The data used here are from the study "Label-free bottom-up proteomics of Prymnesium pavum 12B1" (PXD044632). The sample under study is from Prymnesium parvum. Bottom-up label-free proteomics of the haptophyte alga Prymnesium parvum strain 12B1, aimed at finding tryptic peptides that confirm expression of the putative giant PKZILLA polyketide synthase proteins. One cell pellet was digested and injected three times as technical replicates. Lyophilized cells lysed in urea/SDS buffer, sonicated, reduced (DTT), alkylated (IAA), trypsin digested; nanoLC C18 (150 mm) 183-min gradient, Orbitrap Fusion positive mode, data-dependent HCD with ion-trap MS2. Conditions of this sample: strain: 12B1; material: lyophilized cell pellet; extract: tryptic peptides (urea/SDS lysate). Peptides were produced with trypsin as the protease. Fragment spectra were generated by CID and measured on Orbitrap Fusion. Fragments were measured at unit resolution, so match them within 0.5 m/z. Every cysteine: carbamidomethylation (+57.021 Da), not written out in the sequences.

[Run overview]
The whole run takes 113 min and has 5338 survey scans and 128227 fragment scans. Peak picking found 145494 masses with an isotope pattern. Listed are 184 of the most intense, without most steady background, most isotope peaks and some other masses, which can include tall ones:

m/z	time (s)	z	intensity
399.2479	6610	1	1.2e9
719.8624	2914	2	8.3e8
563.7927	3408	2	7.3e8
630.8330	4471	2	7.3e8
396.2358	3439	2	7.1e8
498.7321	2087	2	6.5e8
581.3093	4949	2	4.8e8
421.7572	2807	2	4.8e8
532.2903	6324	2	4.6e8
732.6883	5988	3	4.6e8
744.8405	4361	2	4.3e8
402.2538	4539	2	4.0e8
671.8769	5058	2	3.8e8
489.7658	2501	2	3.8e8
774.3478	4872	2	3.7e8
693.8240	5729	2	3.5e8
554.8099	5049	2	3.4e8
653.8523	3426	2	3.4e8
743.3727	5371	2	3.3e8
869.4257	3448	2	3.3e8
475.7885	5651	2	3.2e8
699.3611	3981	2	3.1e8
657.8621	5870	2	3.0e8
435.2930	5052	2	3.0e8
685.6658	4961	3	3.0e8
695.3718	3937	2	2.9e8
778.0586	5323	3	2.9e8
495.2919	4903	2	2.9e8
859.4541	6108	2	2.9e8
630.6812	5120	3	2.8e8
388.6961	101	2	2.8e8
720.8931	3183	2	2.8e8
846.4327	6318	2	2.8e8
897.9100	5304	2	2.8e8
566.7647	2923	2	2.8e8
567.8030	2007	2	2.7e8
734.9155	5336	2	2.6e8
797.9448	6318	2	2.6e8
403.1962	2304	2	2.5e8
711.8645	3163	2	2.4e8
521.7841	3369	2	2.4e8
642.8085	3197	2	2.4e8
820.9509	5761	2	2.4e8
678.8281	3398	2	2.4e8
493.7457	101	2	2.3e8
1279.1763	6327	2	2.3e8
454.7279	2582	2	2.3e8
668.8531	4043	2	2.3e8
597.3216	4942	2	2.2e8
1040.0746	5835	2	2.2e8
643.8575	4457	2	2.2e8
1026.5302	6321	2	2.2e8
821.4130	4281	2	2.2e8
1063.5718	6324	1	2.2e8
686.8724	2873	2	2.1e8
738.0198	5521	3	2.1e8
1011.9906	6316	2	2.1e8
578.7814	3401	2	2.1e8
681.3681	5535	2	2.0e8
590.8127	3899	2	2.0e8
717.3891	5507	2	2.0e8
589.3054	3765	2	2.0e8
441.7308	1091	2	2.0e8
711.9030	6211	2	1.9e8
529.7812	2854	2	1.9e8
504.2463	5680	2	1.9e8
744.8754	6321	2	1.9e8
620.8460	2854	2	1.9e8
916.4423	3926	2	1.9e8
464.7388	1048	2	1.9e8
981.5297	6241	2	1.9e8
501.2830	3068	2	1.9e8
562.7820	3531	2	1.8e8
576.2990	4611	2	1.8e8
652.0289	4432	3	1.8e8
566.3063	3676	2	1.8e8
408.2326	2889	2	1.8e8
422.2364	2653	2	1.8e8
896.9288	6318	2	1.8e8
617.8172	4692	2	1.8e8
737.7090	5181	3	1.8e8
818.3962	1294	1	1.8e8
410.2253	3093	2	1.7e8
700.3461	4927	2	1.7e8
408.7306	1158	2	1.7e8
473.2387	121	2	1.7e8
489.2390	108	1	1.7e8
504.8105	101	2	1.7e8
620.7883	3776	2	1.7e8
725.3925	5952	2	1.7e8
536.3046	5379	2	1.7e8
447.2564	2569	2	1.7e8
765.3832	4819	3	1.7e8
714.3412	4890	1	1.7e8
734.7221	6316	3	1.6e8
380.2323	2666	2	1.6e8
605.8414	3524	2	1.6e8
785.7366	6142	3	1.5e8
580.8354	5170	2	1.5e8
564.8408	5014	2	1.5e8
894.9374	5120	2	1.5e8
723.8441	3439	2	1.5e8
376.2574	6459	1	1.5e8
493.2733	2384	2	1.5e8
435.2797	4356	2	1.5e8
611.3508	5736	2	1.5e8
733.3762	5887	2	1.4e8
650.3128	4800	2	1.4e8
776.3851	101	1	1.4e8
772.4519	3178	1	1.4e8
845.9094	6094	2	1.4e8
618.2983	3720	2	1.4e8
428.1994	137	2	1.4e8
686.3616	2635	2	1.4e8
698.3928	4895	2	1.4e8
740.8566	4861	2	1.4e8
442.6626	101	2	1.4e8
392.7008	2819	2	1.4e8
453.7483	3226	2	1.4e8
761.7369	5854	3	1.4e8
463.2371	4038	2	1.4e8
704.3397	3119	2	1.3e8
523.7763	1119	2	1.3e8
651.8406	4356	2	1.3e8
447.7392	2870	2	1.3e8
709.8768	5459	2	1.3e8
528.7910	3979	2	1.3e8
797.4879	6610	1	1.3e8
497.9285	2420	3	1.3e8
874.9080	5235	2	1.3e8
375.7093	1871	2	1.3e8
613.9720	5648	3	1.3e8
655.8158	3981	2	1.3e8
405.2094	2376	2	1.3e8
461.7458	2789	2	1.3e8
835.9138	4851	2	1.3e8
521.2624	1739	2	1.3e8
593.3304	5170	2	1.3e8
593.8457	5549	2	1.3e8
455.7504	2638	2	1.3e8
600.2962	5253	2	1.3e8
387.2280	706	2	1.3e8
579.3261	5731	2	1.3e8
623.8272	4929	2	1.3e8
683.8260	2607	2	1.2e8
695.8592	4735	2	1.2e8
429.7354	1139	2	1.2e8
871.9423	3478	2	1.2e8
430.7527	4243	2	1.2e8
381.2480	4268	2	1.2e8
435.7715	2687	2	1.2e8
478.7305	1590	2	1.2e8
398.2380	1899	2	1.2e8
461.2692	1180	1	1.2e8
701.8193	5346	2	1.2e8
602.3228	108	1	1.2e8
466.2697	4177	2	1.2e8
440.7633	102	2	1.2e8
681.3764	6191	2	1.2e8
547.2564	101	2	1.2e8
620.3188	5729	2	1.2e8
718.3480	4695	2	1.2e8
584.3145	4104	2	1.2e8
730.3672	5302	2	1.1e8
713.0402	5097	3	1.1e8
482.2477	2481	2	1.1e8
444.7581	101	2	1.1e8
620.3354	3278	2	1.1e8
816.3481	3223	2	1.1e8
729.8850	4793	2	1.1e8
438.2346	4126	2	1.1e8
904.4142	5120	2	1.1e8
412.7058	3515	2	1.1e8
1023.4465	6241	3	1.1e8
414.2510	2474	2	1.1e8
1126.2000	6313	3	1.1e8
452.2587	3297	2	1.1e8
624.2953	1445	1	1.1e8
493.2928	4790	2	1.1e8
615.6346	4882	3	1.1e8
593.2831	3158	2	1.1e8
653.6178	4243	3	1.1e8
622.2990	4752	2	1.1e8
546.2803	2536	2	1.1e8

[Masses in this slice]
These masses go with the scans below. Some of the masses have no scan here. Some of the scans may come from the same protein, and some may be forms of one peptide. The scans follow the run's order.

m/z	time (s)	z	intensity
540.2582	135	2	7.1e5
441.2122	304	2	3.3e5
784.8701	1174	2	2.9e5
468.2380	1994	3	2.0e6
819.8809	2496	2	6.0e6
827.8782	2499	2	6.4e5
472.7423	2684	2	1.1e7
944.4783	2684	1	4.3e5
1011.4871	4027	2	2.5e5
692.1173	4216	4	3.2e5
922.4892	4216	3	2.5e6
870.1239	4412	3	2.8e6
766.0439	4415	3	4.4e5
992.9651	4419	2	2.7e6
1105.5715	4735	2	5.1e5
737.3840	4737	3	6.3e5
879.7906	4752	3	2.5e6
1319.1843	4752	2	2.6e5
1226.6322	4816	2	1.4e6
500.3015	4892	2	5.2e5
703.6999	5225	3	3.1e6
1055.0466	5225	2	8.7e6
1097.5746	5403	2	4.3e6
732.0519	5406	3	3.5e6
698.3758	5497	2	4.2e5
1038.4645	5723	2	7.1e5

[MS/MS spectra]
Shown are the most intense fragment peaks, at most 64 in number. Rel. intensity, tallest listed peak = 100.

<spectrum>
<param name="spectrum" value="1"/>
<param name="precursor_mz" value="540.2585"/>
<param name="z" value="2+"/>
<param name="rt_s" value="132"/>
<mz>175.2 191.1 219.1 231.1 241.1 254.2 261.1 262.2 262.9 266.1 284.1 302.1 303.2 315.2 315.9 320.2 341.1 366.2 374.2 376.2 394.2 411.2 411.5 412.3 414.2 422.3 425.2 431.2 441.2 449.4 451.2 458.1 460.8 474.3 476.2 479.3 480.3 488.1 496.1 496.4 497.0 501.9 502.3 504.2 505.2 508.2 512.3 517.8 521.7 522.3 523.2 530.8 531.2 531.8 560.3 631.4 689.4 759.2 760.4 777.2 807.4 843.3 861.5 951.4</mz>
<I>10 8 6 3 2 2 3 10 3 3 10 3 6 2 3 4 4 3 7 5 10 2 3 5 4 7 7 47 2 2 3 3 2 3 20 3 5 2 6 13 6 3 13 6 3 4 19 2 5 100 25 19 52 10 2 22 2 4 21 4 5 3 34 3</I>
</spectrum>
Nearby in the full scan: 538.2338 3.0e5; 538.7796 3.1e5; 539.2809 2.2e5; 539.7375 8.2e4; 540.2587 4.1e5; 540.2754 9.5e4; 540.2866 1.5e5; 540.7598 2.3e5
Ion assignments:
175.2 y1
303.2 y2
374.2 y3
502.3 y4
631.4 y5
760.4 y6
861.5 y7
219.1 b2
320.2 b3
777.2 b7
302.1 b3-H2O
560.3 b5-H2O
759.2 b7-H2O
191.1 a2
431.2 y7++ or b4-H2O
531.2 parent-H2O++
Call: SMTEEQAKR (99%)

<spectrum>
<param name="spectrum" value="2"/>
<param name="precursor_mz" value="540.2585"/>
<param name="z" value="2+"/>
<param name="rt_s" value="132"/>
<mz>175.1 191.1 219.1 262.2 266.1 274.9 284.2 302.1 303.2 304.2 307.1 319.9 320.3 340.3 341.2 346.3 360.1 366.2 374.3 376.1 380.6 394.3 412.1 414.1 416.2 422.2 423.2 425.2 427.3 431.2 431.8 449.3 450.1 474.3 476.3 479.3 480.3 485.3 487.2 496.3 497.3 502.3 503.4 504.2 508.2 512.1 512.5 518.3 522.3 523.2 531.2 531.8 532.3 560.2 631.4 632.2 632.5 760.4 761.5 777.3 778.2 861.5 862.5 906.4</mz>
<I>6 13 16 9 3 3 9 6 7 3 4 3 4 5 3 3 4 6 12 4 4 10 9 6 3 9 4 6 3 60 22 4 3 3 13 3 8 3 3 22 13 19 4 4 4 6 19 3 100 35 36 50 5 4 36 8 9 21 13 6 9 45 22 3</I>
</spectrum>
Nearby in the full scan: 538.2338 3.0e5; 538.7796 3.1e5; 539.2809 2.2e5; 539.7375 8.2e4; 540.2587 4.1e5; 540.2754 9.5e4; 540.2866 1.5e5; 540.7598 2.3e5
The same precursor as scan 1 and at about the same time. Shared peaks include scan 1's b2, b7, y1, y3, y4, y5, y6 and y7.
Ion assignments:
175.1 y1
374.3 y3
502.3 y4
631.4 y5
760.4 y6
861.5 y7
219.1 b2
449.3 b4
777.3 b7
485.3 y4-NH3
422.2 y7-H2O++
302.1 b3-H2O
560.2 b5-H2O
191.1 a2
431.2 y7++ or b4-H2O
531.2 parent-H2O++
503.4 y4 isotope
632.2 y5 isotope
761.5 y6 isotope
862.5 y7 isotope
Call: SMTEEQAKR (99%)

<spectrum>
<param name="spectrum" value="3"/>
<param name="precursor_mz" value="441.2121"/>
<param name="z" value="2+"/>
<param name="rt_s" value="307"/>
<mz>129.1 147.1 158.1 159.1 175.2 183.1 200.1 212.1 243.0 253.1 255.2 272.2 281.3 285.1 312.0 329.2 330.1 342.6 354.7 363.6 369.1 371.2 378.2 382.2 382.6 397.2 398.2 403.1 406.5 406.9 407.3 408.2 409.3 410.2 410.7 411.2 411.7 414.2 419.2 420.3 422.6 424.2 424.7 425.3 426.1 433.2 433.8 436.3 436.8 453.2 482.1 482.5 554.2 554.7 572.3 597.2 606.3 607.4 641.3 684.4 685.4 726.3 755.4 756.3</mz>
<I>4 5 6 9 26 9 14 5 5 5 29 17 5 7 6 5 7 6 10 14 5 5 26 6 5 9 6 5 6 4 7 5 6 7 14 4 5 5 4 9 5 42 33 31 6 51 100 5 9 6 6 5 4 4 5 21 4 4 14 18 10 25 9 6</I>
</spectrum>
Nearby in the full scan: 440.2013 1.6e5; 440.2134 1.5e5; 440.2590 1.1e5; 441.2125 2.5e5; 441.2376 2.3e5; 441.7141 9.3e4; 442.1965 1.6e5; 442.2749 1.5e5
Ion assignments: none
Call: unassigned

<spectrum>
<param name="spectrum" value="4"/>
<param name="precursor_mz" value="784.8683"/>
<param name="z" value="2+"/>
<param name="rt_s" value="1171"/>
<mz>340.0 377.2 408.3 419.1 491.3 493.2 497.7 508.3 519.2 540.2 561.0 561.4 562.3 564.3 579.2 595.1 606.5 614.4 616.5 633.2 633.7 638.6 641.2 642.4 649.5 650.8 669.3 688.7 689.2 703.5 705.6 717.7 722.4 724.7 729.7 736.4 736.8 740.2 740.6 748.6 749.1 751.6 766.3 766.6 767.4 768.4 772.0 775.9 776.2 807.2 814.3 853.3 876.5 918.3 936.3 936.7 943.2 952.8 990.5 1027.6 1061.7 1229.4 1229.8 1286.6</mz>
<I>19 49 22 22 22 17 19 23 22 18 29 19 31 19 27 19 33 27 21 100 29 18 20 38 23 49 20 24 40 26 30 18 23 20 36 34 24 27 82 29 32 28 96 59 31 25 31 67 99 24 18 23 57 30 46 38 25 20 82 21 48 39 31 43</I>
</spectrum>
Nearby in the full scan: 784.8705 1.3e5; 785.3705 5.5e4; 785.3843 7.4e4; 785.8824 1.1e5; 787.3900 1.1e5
Ion assignments:
377.2 y3
562.3 y5
633.2 y6
748.6 y7
876.5 y9
990.5 y10
1061.7 y11
1229.4 y13
1286.6 y14
736.4 y16++
340.0 b4
508.3 b6
579.2 b7
936.3 b11
419.1 b5-H2O
491.3 b6-NH3
561.4 b7-H2O
918.3 b11-H2O
776.2 parent-H2O++
Call: PGQGPAANGADAGQTTR (99%)

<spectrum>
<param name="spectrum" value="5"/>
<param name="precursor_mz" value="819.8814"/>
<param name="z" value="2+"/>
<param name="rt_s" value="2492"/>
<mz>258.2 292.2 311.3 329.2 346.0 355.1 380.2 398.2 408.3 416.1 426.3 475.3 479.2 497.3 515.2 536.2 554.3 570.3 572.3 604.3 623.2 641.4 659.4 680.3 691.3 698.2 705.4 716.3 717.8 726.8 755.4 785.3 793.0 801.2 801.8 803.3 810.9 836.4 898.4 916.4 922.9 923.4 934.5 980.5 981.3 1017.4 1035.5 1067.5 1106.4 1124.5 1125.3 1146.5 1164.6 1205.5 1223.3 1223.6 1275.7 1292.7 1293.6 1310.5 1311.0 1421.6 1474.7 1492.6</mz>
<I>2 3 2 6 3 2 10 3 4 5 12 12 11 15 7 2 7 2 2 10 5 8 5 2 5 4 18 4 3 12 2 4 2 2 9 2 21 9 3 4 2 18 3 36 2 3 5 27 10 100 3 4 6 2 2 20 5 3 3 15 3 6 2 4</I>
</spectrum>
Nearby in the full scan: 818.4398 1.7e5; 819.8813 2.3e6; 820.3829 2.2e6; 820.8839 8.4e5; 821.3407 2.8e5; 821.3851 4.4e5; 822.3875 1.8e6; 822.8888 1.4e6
Ion assignments:
475.3 y4
604.3 y5
705.4 y6
836.4 y7
923.4 y8
980.5 y9
1067.5 y10
1124.5 y11
1223.6 y12
1310.5 y13
691.3 y14++
726.8 y15++
258.2 b3
416.1 b5
515.2 b6
572.3 b7
659.4 b8
716.3 b9
934.5 b11
1035.5 b12
1164.6 b13
1421.6 b15
1492.6 b16
1106.4 y11-H2O
1205.5 y12-H2O
1292.7 y13-H2O
311.3 b4-H2O
398.2 b5-H2O
497.3 b6-H2O
554.3 b7-H2O
641.4 b8-H2O
916.4 b11-H2O
1017.4 b12-H2O
1146.5 b13-H2O
1275.7 b14-H2O
1474.7 b16-H2O
810.9 parent-H2O++
981.3 y9 isotope
Call: SVAASVGSGSMTEEQAK (99%)

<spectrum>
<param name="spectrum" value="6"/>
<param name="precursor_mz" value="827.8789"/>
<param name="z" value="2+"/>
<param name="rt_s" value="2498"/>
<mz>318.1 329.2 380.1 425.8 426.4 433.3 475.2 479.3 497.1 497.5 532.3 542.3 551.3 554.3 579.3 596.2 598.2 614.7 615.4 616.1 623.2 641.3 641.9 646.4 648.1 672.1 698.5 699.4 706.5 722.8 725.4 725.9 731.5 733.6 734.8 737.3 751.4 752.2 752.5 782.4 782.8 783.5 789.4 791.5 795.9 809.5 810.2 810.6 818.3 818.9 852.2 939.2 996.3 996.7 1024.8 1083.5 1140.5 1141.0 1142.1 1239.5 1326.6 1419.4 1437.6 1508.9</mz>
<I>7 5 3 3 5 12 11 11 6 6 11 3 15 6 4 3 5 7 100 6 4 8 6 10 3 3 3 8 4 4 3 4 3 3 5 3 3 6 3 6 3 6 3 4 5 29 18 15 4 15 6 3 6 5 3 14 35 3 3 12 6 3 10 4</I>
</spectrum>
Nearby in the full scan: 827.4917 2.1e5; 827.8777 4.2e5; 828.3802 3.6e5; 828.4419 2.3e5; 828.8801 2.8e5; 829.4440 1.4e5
Against scan 5, this peptide measures about 16.00 Da heavier. Recurring here: scan 5's y4. Moved by the same mass: scan 5's b15 to 1437.6, y7 to 852.2, y10 to 1083.5, y11 to 1140.5, y12 to 1239.5.
Ion assignments:
475.2 y4
852.2 y7
1083.5 y10
542.3 y10++
1140.5 y11
1239.5 y12
1326.6 y13
734.8 y15++
1437.6 b15
554.3 b7-H2O
641.3 b8-H2O
818.9 parent-H2O++
Call: SVAASVGSGSM(+15.99)TEEQAK (99%)

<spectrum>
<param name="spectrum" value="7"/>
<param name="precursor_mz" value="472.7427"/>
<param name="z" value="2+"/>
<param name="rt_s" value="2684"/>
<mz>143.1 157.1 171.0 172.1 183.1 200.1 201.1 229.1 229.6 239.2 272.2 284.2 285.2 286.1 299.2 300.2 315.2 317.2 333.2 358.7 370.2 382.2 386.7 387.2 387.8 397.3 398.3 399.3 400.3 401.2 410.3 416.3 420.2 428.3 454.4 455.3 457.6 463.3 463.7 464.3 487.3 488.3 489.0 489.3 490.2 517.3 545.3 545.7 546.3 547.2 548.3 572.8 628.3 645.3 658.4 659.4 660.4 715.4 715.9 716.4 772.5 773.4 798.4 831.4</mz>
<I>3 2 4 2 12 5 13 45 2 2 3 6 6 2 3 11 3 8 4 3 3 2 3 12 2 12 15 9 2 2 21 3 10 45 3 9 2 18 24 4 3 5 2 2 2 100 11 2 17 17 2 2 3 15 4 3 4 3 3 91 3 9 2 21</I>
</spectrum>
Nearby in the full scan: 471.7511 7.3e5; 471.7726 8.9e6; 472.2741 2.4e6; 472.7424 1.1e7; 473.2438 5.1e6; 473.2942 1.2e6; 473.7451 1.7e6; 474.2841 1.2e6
Ion assignments:
333.2 y2
420.2 y3
517.3 y4
645.3 y5
716.4 y6
358.7 y6++
831.4 y7
416.3 y7++
229.1 b2
300.2 b3
428.3 b4
798.4 b7
315.2 y2-H2O
628.3 y5-NH3
410.3 b4-H2O
201.1 a2
272.2 a3
463.7 parent-H2O++
Call: LDAQPSWK (99%)

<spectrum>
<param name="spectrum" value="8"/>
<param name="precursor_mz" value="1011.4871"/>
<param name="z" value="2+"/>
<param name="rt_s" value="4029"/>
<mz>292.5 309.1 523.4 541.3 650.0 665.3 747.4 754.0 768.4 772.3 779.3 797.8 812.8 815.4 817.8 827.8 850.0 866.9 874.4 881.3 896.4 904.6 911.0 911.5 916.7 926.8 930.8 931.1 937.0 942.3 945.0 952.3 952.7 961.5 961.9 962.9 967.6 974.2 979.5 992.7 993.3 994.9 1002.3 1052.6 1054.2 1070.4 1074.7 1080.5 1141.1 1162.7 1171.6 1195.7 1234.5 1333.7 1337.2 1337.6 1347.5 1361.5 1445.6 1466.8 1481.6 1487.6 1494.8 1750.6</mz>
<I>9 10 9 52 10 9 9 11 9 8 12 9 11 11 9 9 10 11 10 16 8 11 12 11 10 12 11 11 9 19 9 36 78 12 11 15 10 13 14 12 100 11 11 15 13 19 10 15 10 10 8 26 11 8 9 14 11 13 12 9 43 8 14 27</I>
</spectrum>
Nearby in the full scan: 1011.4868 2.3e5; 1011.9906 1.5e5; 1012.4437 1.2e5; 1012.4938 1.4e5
Ion assignments:
541.3 y5
952.7 y9
1080.5 y10
1195.7 y11
1494.8 y14
911.5 y17++
942.3 b9
1070.4 b10
1481.6 b14
1750.6 b17
1002.3 parent-H2O++
Call: AEVEVGELDQPEGQPATPR (90%)

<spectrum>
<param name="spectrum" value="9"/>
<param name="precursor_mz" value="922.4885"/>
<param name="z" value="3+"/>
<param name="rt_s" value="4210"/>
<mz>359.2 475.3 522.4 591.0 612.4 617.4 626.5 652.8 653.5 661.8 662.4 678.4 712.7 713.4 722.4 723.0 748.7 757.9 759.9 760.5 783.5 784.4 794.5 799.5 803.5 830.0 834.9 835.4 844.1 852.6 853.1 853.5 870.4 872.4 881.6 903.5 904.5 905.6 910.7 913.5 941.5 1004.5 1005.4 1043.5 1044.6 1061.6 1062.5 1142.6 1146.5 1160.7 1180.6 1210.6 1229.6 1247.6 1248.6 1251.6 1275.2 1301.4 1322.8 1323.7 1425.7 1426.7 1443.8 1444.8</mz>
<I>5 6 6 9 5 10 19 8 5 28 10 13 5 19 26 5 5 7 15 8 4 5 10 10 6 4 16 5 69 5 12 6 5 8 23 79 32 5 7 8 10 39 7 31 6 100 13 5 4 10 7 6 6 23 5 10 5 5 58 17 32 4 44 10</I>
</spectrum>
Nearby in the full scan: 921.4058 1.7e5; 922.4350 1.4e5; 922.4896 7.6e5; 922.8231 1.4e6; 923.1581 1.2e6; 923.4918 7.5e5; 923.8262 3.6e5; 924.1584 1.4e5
Ion assignments:
475.3 y4
903.5 y8
1004.5 y9
1061.6 y10
1160.7 y11
1247.6 y12
1443.8 y14
722.4 y14++
757.9 y15++
783.5 b9
870.4 b10
941.5 b11
1180.6 b14
591.0 b14++
1251.6 b15
626.5 b15++
1322.8 b16
661.8 b16++
759.9 b18++
803.5 b19++
853.1 b20++
881.6 b21++
1210.6 b27++
1142.6 y11-H2O
1229.6 y12-H2O
852.6 b10-H2O
617.4 b15-H2O++
794.5 b19-H2O++
844.1 b20-H2O++
1301.4 b29-H2O++
904.5 y8 isotope
1005.4 y9 isotope
1062.5 y10 isotope
1248.6 y12 isotope
1323.7 b16 isotope
1444.8 y14 isotope
Call: KGVVASVAASAPAAAAPVSVGTPTTEEQAK (90%)

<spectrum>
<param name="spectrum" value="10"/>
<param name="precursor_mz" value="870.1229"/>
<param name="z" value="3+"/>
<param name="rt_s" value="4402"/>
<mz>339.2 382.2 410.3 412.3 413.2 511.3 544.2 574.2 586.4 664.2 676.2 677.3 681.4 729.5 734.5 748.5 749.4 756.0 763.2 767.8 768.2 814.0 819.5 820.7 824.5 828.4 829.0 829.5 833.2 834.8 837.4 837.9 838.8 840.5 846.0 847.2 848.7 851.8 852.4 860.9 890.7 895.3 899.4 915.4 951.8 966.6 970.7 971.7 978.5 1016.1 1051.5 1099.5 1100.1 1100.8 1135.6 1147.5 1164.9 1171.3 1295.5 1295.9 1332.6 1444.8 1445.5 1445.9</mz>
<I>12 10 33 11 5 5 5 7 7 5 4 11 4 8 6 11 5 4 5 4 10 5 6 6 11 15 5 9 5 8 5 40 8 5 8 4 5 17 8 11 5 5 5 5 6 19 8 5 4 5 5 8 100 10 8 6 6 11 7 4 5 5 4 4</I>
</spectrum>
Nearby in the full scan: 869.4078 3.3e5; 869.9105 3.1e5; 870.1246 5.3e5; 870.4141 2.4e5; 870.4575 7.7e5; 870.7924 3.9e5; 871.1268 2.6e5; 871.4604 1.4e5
Ion assignments:
966.6 y20++
1016.1 y21++
1051.5 y22++
1100.1 y23++
1135.6 y24++
1171.3 y25++
339.2 b4
410.3 b5
677.3 b8
748.5 b9
819.5 b10
890.7 b11
1100.8 b13
586.4 b14++
382.2 a5
749.4 b9 isotope
Call: APVAAPAVAAAPIAAAPASYSSEEAAKR (90%)

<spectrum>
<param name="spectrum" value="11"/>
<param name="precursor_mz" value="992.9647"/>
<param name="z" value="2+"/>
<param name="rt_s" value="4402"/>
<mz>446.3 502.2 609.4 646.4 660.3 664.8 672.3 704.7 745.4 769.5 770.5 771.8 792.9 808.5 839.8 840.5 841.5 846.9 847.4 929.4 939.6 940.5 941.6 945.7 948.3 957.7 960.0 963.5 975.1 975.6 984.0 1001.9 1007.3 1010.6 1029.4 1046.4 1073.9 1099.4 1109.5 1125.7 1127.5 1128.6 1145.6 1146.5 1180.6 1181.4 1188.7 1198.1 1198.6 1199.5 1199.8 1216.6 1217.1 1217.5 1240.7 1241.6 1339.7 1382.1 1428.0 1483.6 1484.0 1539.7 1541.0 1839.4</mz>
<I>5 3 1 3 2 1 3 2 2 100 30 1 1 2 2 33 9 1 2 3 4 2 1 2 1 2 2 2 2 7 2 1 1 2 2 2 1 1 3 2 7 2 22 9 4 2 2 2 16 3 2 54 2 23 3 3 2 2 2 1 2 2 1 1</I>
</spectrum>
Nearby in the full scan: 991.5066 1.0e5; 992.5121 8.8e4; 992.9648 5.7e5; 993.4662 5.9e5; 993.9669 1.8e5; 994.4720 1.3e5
Ion assignments:
446.3 y4
672.3 y6
769.5 y7
840.5 y8
939.6 y9
1125.7 y11
1240.7 y12
1339.7 y13
1484.0 y15
502.2 b5
646.4 b7
975.6 b10
1145.6 b12
1216.6 b13
1539.7 b16
1127.5 b12-H2O
1198.6 b13-H2O
984.0 parent-H2O++
770.5 y7 isotope
841.5 y8 isotope
940.5 y9 isotope
1128.6 b12-H2O isotope
1146.5 b12 isotope
1199.5 b13-H2O isotope
1241.6 y12 isotope
Call: DADVTGSVDDAVAPPEAEVK (99%)

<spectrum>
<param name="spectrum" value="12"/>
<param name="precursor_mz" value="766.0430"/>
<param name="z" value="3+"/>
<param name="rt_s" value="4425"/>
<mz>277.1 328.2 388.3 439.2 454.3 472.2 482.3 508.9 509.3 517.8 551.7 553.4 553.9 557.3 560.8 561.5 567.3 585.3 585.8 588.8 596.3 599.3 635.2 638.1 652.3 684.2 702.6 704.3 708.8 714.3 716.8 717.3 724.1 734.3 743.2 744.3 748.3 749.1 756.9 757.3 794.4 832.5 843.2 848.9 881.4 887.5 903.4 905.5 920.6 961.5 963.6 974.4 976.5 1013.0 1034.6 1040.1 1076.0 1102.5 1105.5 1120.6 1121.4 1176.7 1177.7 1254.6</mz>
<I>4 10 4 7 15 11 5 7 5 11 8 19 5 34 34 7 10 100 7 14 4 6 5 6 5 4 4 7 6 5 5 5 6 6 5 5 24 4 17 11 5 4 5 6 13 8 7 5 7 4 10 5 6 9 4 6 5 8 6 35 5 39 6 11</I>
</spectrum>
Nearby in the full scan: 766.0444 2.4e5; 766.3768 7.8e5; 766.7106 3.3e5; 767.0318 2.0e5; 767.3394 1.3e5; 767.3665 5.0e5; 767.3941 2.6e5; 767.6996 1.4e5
Ion assignments:
794.4 y7
881.4 y8
1120.6 y11
560.8 y11++
596.3 y12++
716.8 y15++
963.6 b10
1034.6 b11
517.8 b11++
1105.5 b12
553.4 b12++
1176.7 b13
588.8 b13++
1040.1 b22++
328.2 y3-H2O
1102.5 y11-H2O
1121.4 y11 isotope
1177.7 b13 isotope
Call: APAPVAMPEVAAAPAASM(+15.99)TEAQAK (90%)

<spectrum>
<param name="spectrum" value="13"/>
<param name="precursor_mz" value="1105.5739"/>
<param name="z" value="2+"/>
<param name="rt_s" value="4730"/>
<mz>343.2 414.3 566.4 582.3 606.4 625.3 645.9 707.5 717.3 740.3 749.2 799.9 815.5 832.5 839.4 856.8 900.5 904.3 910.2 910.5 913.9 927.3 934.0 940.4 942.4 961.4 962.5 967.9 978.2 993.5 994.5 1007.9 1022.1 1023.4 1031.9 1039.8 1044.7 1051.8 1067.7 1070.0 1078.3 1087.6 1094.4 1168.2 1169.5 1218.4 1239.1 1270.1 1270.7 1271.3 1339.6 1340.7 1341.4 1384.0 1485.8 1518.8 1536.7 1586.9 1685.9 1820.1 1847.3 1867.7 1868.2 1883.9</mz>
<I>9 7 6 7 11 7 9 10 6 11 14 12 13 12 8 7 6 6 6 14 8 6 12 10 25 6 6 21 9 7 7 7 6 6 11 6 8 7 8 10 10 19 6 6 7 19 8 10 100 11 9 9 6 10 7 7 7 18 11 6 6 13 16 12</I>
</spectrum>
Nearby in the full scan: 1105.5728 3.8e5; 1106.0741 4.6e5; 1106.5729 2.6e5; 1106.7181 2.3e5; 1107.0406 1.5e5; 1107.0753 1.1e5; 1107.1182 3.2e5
Ion assignments:
343.2 y3
414.3 y4
832.5 y8
1044.7 y10
1270.7 y12
1485.8 y14
1586.9 y15
1685.9 y16
1883.9 y18
942.4 y18++
978.2 y19++
940.4 b10
1868.2 b19
815.5 y8-NH3
606.4 b7-H2O
707.5 b8-H2O
Call: GVVAPTVTSQPELVM(+15.99)AEAAPAR (90%)

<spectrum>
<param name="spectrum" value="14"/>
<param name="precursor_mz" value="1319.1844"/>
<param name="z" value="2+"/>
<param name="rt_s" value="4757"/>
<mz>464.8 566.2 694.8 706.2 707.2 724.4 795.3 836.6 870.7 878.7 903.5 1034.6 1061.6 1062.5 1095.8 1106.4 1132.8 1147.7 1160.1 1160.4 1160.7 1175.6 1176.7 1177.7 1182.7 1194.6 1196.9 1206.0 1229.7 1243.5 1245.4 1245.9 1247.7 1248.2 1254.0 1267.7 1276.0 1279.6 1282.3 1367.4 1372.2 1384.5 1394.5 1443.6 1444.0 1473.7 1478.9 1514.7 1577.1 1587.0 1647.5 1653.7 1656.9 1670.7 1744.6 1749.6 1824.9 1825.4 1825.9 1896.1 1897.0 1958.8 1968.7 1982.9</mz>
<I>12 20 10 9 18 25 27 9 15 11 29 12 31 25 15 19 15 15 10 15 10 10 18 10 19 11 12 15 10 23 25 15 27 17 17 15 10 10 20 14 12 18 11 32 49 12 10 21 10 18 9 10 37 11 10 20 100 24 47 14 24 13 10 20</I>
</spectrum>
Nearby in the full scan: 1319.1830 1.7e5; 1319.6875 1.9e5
Against scan 9, this peptide measures about 128.09 Da lighter. The peaks in common include scan 9's y8, y10, y11, y12 and y14. Moved by the same mass: that scan's b16 to 1194.6 (b15 here).
Ion assignments:
903.5 y8
1061.6 y10
1160.4 y11
1247.7 y12
1444.0 y14
1514.7 y15
1656.9 y17
1824.9 y19
1896.1 y20
1982.9 y21
1194.6 b15
1577.1 b19
1229.7 y12-H2O
566.2 b7-H2O
724.4 b9-H2O
795.3 b10-H2O
1034.6 b13-H2O
1176.7 b15-H2O
1062.5 y10 isotope
1177.7 b15-H2O isotope
Call: GVVASVAASAPAAAAPVSVGTPTTEEQAK (90%)

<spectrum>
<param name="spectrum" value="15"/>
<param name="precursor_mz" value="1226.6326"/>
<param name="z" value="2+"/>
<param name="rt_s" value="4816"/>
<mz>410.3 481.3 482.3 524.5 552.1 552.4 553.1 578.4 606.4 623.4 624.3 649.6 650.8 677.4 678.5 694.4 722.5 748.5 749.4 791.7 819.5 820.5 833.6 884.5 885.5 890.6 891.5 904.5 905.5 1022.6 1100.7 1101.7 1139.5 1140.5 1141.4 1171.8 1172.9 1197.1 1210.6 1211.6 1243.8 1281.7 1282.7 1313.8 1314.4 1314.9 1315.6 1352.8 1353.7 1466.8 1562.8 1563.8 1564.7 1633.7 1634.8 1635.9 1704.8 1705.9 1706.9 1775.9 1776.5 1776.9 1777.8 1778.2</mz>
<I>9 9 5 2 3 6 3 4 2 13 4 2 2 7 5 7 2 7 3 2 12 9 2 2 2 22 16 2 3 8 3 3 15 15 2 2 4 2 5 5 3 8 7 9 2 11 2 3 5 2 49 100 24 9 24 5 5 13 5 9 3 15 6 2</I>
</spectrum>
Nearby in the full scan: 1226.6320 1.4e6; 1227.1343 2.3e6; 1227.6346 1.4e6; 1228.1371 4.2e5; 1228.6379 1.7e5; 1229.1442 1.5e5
Relative to scan 10, the neutral mass is about 156.10 Da lighter. Recurring here: scan 10's b5, b8, b9, b10, b11 and b13.
Ion assignments:
884.5 y8
1139.5 y11
1210.6 y12
1281.7 y13
1562.8 y16
1633.7 y17
1704.8 y18
1775.9 y19
410.3 b5
578.4 b7
677.4 b8
748.5 b9
819.5 b10
890.6 b11
1100.7 b13
1171.8 b14
1313.8 b16
749.4 b9 isotope
1211.6 y12 isotope
1282.7 y13 isotope
Call: APVAAPAVAAAPIAAAPASYSSEEAAK (90%)

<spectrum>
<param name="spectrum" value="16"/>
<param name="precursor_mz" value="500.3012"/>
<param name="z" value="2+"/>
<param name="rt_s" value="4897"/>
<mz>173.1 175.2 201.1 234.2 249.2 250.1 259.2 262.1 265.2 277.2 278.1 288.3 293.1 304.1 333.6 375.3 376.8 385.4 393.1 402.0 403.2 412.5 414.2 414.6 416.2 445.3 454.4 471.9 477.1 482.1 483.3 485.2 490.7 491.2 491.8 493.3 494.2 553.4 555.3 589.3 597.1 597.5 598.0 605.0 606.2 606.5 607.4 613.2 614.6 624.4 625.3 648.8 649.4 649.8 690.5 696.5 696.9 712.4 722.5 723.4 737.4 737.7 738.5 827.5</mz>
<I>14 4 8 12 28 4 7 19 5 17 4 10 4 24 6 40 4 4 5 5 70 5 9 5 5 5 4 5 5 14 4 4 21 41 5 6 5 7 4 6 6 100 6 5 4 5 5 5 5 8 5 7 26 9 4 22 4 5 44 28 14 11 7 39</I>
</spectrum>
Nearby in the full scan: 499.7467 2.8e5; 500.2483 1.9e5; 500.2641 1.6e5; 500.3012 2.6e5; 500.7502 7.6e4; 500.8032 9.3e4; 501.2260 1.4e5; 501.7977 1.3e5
Ion assignments:
175.2 y1
288.3 y2
597.5 y5
696.5 y6
827.5 y7
414.2 y7++
173.1 b2
304.1 b3
403.2 b4
712.4 b7
375.3 a4
491.2 parent-H2O++
Call: TAMVPLVLR (99%)

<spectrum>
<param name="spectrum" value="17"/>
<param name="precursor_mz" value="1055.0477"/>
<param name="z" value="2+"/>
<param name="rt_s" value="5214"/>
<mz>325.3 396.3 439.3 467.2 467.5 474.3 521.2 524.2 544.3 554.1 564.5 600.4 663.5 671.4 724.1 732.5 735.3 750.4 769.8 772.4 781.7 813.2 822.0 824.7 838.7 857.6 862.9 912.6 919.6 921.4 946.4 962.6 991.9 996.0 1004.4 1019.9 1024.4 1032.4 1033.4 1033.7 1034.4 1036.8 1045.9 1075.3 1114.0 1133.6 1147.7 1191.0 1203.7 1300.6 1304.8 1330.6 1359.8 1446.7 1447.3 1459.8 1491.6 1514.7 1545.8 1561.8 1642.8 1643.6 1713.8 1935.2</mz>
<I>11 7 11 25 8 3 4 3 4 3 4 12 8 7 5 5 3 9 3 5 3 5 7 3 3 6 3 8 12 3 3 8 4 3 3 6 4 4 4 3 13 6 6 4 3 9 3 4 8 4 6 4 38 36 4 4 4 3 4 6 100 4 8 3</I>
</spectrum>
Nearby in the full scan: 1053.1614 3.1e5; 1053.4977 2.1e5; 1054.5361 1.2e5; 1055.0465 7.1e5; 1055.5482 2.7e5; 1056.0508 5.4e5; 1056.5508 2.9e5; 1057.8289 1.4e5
Ion assignments:
600.4 y6
671.4 y7
772.4 y8
919.6 y9
1034.4 y10
1133.6 y11
1359.8 y13
1446.7 y14
724.1 y14++
1545.8 y15
1642.8 y16
822.0 y16++
1713.8 y17
857.6 y17++
325.3 b4
396.3 b5
467.2 b6
564.5 b7
663.5 b8
750.4 b9
1935.2 b21
732.5 b9-H2O
439.3 a6
Call: APVGAAPVSPEVDFTAPVSAAR (99%)

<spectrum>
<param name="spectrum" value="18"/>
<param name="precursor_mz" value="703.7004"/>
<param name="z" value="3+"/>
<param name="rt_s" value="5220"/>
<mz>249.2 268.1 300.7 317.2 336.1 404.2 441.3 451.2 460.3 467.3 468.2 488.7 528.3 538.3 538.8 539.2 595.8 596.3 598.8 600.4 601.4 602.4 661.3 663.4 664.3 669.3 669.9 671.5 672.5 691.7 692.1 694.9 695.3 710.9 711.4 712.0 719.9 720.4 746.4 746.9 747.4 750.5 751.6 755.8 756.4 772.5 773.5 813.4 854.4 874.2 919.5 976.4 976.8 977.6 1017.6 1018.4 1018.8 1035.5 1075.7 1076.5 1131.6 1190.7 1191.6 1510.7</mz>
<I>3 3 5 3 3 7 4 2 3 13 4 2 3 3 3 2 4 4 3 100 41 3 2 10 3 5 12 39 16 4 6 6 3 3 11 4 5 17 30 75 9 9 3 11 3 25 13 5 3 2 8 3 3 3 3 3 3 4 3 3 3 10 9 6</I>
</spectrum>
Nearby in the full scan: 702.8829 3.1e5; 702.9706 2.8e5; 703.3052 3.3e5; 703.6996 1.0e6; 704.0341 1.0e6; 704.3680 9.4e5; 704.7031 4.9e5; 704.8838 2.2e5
Same neutral mass as scan 17, in a different charge state and at about the same time. Shared peaks include scan 17's b6, b8, b9, y6, y7, y8 and y9.
Ion assignments:
317.2 y3
404.2 y4
600.4 y6
300.7 y6++
671.5 y7
772.5 y8
919.5 y9
460.3 y9++
268.1 b3
467.3 b6
663.4 b8
750.5 b9
976.4 b11
488.7 b11++
1075.7 b12
538.3 b12++
1190.7 b13
595.8 b13++
719.9 b15++
755.8 b16++
1017.6 y10-NH3
710.9 b15-H2O++
746.4 b16-H2O++
468.2 b6 isotope
601.4 y6 isotope
664.3 b8 isotope
672.5 y7 isotope
751.6 b9 isotope
1191.6 b13 isotope
Call: APVGAAPVSPEVDFTAPVSAAR (99%)

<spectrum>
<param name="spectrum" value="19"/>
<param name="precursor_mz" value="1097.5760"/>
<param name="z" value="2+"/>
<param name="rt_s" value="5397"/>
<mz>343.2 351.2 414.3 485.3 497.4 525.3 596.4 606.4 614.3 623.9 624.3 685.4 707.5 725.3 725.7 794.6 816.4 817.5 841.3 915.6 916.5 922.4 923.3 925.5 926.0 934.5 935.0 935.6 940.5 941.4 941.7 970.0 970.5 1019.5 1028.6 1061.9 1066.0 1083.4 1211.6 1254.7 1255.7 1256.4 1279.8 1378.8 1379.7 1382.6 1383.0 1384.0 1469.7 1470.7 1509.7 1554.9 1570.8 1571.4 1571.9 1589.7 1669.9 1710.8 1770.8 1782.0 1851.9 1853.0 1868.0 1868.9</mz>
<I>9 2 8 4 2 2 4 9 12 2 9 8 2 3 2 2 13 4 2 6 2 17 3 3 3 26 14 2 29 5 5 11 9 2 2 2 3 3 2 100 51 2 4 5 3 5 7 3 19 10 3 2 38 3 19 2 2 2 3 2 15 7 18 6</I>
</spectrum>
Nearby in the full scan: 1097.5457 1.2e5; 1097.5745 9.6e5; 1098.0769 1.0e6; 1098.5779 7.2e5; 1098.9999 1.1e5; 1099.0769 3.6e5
Compared with scan 13, the neutral mass is about 16.00 Da lighter. The peaks in common include that scan's b10, y3 and y4. Moved by the same mass: scan 13's b19 to 1851.9, y8 to 816.4, y10 to 1028.6, y12 to 1254.7, y14 to 1469.7.
Ion assignments:
343.2 y3
414.3 y4
485.3 y5
614.3 y6
685.4 y7
816.4 y8
915.6 y9
1028.6 y10
1254.7 y12
1382.6 y13
1469.7 y14
1570.8 y15
1669.9 y16
1770.8 y17
1868.0 y18
934.5 y18++
970.0 y19++
525.3 b6
624.3 b7
725.3 b8
940.5 b10
1279.8 b13
1378.8 b14
1851.9 b19
925.5 y18-H2O++
606.4 b7-H2O
707.5 b8-H2O
922.4 b10-H2O
497.4 a6
817.5 y8 isotope
916.5 y9 isotope
923.3 b10-H2O isotope
941.4 b10 isotope
1255.7 y12 isotope
1379.7 b14 isotope
1470.7 y14 isotope
1853.0 b19 isotope
1868.9 y18 isotope
Call: GVVAPTVTSQPELVMAEAAPAR (99%)

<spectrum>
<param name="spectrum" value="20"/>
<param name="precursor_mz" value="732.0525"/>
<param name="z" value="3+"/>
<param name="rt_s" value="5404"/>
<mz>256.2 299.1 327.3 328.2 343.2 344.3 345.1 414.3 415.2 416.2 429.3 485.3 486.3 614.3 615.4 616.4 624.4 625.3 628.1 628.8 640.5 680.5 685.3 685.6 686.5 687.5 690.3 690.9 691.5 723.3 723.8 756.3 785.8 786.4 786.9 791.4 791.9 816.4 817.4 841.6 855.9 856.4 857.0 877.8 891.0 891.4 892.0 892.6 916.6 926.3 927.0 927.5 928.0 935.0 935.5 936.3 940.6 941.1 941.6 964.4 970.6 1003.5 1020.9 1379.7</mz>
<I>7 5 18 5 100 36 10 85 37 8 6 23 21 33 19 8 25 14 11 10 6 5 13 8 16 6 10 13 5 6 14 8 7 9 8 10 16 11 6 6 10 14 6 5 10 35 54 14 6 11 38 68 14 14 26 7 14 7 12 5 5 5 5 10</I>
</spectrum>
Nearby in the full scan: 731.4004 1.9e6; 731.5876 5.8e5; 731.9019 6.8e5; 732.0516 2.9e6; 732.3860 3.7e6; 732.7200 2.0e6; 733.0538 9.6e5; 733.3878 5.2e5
Same neutral mass as scan 19, in a different charge state and at about the same time. Shared peaks include that scan's b7, b10, y3, y4, y5, y6, y7 and y8.
Ion assignments:
343.2 y3
414.3 y4
485.3 y5
614.3 y6
685.3 y7
816.4 y8
628.1 y12++
785.8 y15++
256.2 b3
327.3 b4
624.4 b7
940.6 b10
640.5 b13++
690.3 b14++
855.9 b17++
891.4 b18++
927.0 b19++
625.3 b7 isotope
817.4 y8 isotope
Call: GVVAPTVTSQPELVMAEAAPAR (99%)

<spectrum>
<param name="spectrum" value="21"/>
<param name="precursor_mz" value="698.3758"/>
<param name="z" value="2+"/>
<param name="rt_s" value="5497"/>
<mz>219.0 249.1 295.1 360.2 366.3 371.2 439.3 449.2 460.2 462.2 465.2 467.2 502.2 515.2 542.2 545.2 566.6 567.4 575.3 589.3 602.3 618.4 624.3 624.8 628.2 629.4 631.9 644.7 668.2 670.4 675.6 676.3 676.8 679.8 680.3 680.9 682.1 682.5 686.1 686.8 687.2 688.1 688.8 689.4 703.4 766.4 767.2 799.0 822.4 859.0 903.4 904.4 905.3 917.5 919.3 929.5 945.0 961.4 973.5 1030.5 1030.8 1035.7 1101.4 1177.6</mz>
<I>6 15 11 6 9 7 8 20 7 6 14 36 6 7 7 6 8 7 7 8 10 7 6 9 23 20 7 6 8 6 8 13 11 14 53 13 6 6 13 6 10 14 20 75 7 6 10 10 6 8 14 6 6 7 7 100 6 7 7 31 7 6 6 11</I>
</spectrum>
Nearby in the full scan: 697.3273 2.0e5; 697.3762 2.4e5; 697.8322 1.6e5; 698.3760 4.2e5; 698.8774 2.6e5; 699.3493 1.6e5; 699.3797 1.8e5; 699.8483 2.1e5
Ion assignments:
545.2 y5
602.3 y6
929.5 y9
465.2 y9++
1030.5 y10
1177.6 y11
589.3 y11++
624.8 y12++
219.0 b2
467.2 b4
449.2 b4-H2O
439.3 a4
766.4 a7
366.3 b3 or y7++
689.4 parent-H2O++
Call: FAFTPTEGTLLAK (98%)

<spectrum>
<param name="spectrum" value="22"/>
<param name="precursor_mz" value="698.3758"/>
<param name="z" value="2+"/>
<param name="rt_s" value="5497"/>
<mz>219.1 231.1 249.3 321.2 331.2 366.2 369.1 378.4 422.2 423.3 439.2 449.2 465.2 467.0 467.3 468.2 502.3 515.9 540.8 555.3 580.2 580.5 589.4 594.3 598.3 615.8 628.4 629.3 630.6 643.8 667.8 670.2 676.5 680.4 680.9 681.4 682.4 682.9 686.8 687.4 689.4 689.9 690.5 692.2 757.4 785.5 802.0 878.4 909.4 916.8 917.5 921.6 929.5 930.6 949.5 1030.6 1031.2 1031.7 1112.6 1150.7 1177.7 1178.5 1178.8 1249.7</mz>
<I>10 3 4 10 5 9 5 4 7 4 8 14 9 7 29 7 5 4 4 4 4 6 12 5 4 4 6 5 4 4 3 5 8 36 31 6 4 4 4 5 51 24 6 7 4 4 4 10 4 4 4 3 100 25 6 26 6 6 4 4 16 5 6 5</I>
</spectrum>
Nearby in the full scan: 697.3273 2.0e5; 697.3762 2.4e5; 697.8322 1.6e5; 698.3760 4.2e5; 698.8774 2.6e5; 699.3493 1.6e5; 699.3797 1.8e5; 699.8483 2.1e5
The same precursor as scan 21 and at about the same time. Recurring here: that scan's b2, b4, y9, y9++, y10, y11 and y11++.
Ion assignments:
331.2 y3
929.5 y9
465.2 y9++
1030.6 y10
515.9 y10++
1177.7 y11
589.4 y11++
219.1 b2
366.2 b3
467.3 b4
1249.7 b12
449.2 b4-H2O
439.2 a4
1150.7 a11
689.4 parent-H2O++
468.2 b4 isotope
930.6 y9 isotope
Call: FAFTPTEGTLLAK (99%)

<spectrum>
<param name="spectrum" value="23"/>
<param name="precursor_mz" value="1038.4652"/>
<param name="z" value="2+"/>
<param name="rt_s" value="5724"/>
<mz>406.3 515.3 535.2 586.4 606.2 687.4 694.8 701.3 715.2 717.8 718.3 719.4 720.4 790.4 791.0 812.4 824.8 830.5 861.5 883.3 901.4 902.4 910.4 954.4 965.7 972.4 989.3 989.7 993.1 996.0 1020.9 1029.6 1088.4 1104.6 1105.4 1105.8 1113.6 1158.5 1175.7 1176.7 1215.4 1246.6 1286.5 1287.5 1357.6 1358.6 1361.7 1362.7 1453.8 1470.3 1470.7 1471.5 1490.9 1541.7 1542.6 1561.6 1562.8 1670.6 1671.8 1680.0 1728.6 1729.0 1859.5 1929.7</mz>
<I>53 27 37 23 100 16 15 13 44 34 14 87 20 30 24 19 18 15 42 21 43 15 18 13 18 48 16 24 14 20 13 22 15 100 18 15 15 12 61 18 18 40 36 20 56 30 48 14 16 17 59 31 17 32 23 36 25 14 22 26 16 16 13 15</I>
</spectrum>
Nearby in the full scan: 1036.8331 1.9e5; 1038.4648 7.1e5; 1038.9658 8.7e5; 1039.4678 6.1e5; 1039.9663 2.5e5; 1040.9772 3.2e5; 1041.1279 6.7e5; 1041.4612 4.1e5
Ion assignments:
406.3 y4
535.2 y5
606.2 y6
719.4 y7
790.4 y8
861.5 y9
989.7 y10
1104.6 y11
1175.7 y12
1246.6 y13
1361.7 y14
1490.9 y15
1561.6 y16
910.4 y18++
515.3 b5
586.4 b6
715.2 b7
830.5 b8
901.4 b9
972.4 b10
1215.4 b12
1286.5 b13
1357.6 b14
1470.7 b15
1541.7 b16
1670.6 b17
701.3 y7-H2O
1158.5 y12-NH3
812.4 b8-H2O
883.3 b9-H2O
954.4 b10-H2O
687.4 a7
1029.6 parent-H2O++
720.4 y7 isotope
902.4 b9 isotope
1176.7 y12 isotope
1287.5 b13 isotope
1358.6 b14 isotope
1362.7 y14 isotope
1471.5 b15 isotope
1542.6 b16 isotope
1562.8 y16 isotope
Call: GAEWAAEDAADQAALAEGMAK (99%)

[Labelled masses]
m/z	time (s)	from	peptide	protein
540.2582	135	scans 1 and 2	SMTEEQAKR	Uncharacterized protein (A0AB34IZA0)
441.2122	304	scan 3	unassigned	-
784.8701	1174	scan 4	PGQGPAANGADAGQTTR	EF-hand domain-containing protein (A0AB34II28)
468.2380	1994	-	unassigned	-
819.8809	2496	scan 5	SVAASVGSGSMTEEQAK	Uncharacterized protein (A0AB34IZA0)
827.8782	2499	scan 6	SVAASVGSGSM(+15.99)TEEQAK	Uncharacterized protein (A0AB34IZA0)
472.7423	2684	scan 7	LDAQPSWK	Uncharacterized protein (A0AB34IZA0)
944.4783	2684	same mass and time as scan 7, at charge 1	LDAQPSWK	Uncharacterized protein (A0AB34IZA0)
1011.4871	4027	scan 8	AEVEVGELDQPEGQPATPR	EF-hand domain-containing protein (A0AB34II28)
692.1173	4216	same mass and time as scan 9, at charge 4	KGVVASVAASAPAAAAPVSVGTPTTEEQAK	Uncharacterized protein (A0AB34IZA0)
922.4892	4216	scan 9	KGVVASVAASAPAAAAPVSVGTPTTEEQAK	Uncharacterized protein (A0AB34IZA0)
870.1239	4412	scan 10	APVAAPAVAAAPIAAAPASYSSEEAAKR	Uncharacterized protein (A0AB34IZA0)
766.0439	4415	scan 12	APAPVAMPEVAAAPAASM(+15.99)TEAQAK	Uncharacterized protein (A0AB34IZA0)
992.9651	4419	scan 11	DADVTGSVDDAVAPPEAEVK	Uncharacterized protein (A0AB34KDJ6)
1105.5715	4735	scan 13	GVVAPTVTSQPELVM(+15.99)AEAAPAR	Uncharacterized protein (A0AB34IZA0)
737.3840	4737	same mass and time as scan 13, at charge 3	GVVAPTVTSQPELVM(+15.99)AEAAPAR	Uncharacterized protein (A0AB34IZA0)
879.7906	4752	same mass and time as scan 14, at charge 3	GVVASVAASAPAAAAPVSVGTPTTEEQAK	Uncharacterized protein (A0AB34IZA0)
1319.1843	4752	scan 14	GVVASVAASAPAAAAPVSVGTPTTEEQAK	Uncharacterized protein (A0AB34IZA0)
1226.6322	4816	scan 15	APVAAPAVAAAPIAAAPASYSSEEAAK	Uncharacterized protein (A0AB34IZA0)
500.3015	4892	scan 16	TAMVPLVLR	EF-hand domain-containing protein (A0AB34II28)
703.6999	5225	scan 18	APVGAAPVSPEVDFTAPVSAAR	Uncharacterized protein (A0AB34IZA0)
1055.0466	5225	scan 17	APVGAAPVSPEVDFTAPVSAAR	Uncharacterized protein (A0AB34IZA0)
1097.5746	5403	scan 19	GVVAPTVTSQPELVMAEAAPAR	Uncharacterized protein (A0AB34IZA0)
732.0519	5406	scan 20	GVVAPTVTSQPELVMAEAAPAR	Uncharacterized protein (A0AB34IZA0)
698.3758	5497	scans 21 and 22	FAFTPTEGTLLAK	EF-hand domain-containing protein (A0AB34II28)
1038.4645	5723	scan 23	GAEWAAEDAADQAALAEGMAK	Uncharacterized protein (A0AB34KDJ6)

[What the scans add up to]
- Scans 1, 2, 5, 6, 7, 9, 10, 12, 13, 14, 15, 17, 18, 19 and 20: 10 peptides of Uncharacterized protein (AB1Y20_006773, A0AB34IZA0). These scans cover residues 60-83, 90-127, 150-158, 176-197, 222-238, 257-284 and 298-319 of its 335 residues.
- Scans 4, 8, 16, 21 and 22: 4 peptides of EF-hand domain-containing protein (AB1Y20_012509, A0AB34II28). These scans cover residues 2-18, 481-493, 1866-1884 and 3095-3103 of its 4717 residues.
- Scans 11 and 23: 2 peptides of Uncharacterized protein (AB1Y20_001817, A0AB34KDJ6). These scans cover residues 117-136 and 401-421 of its 672 residues.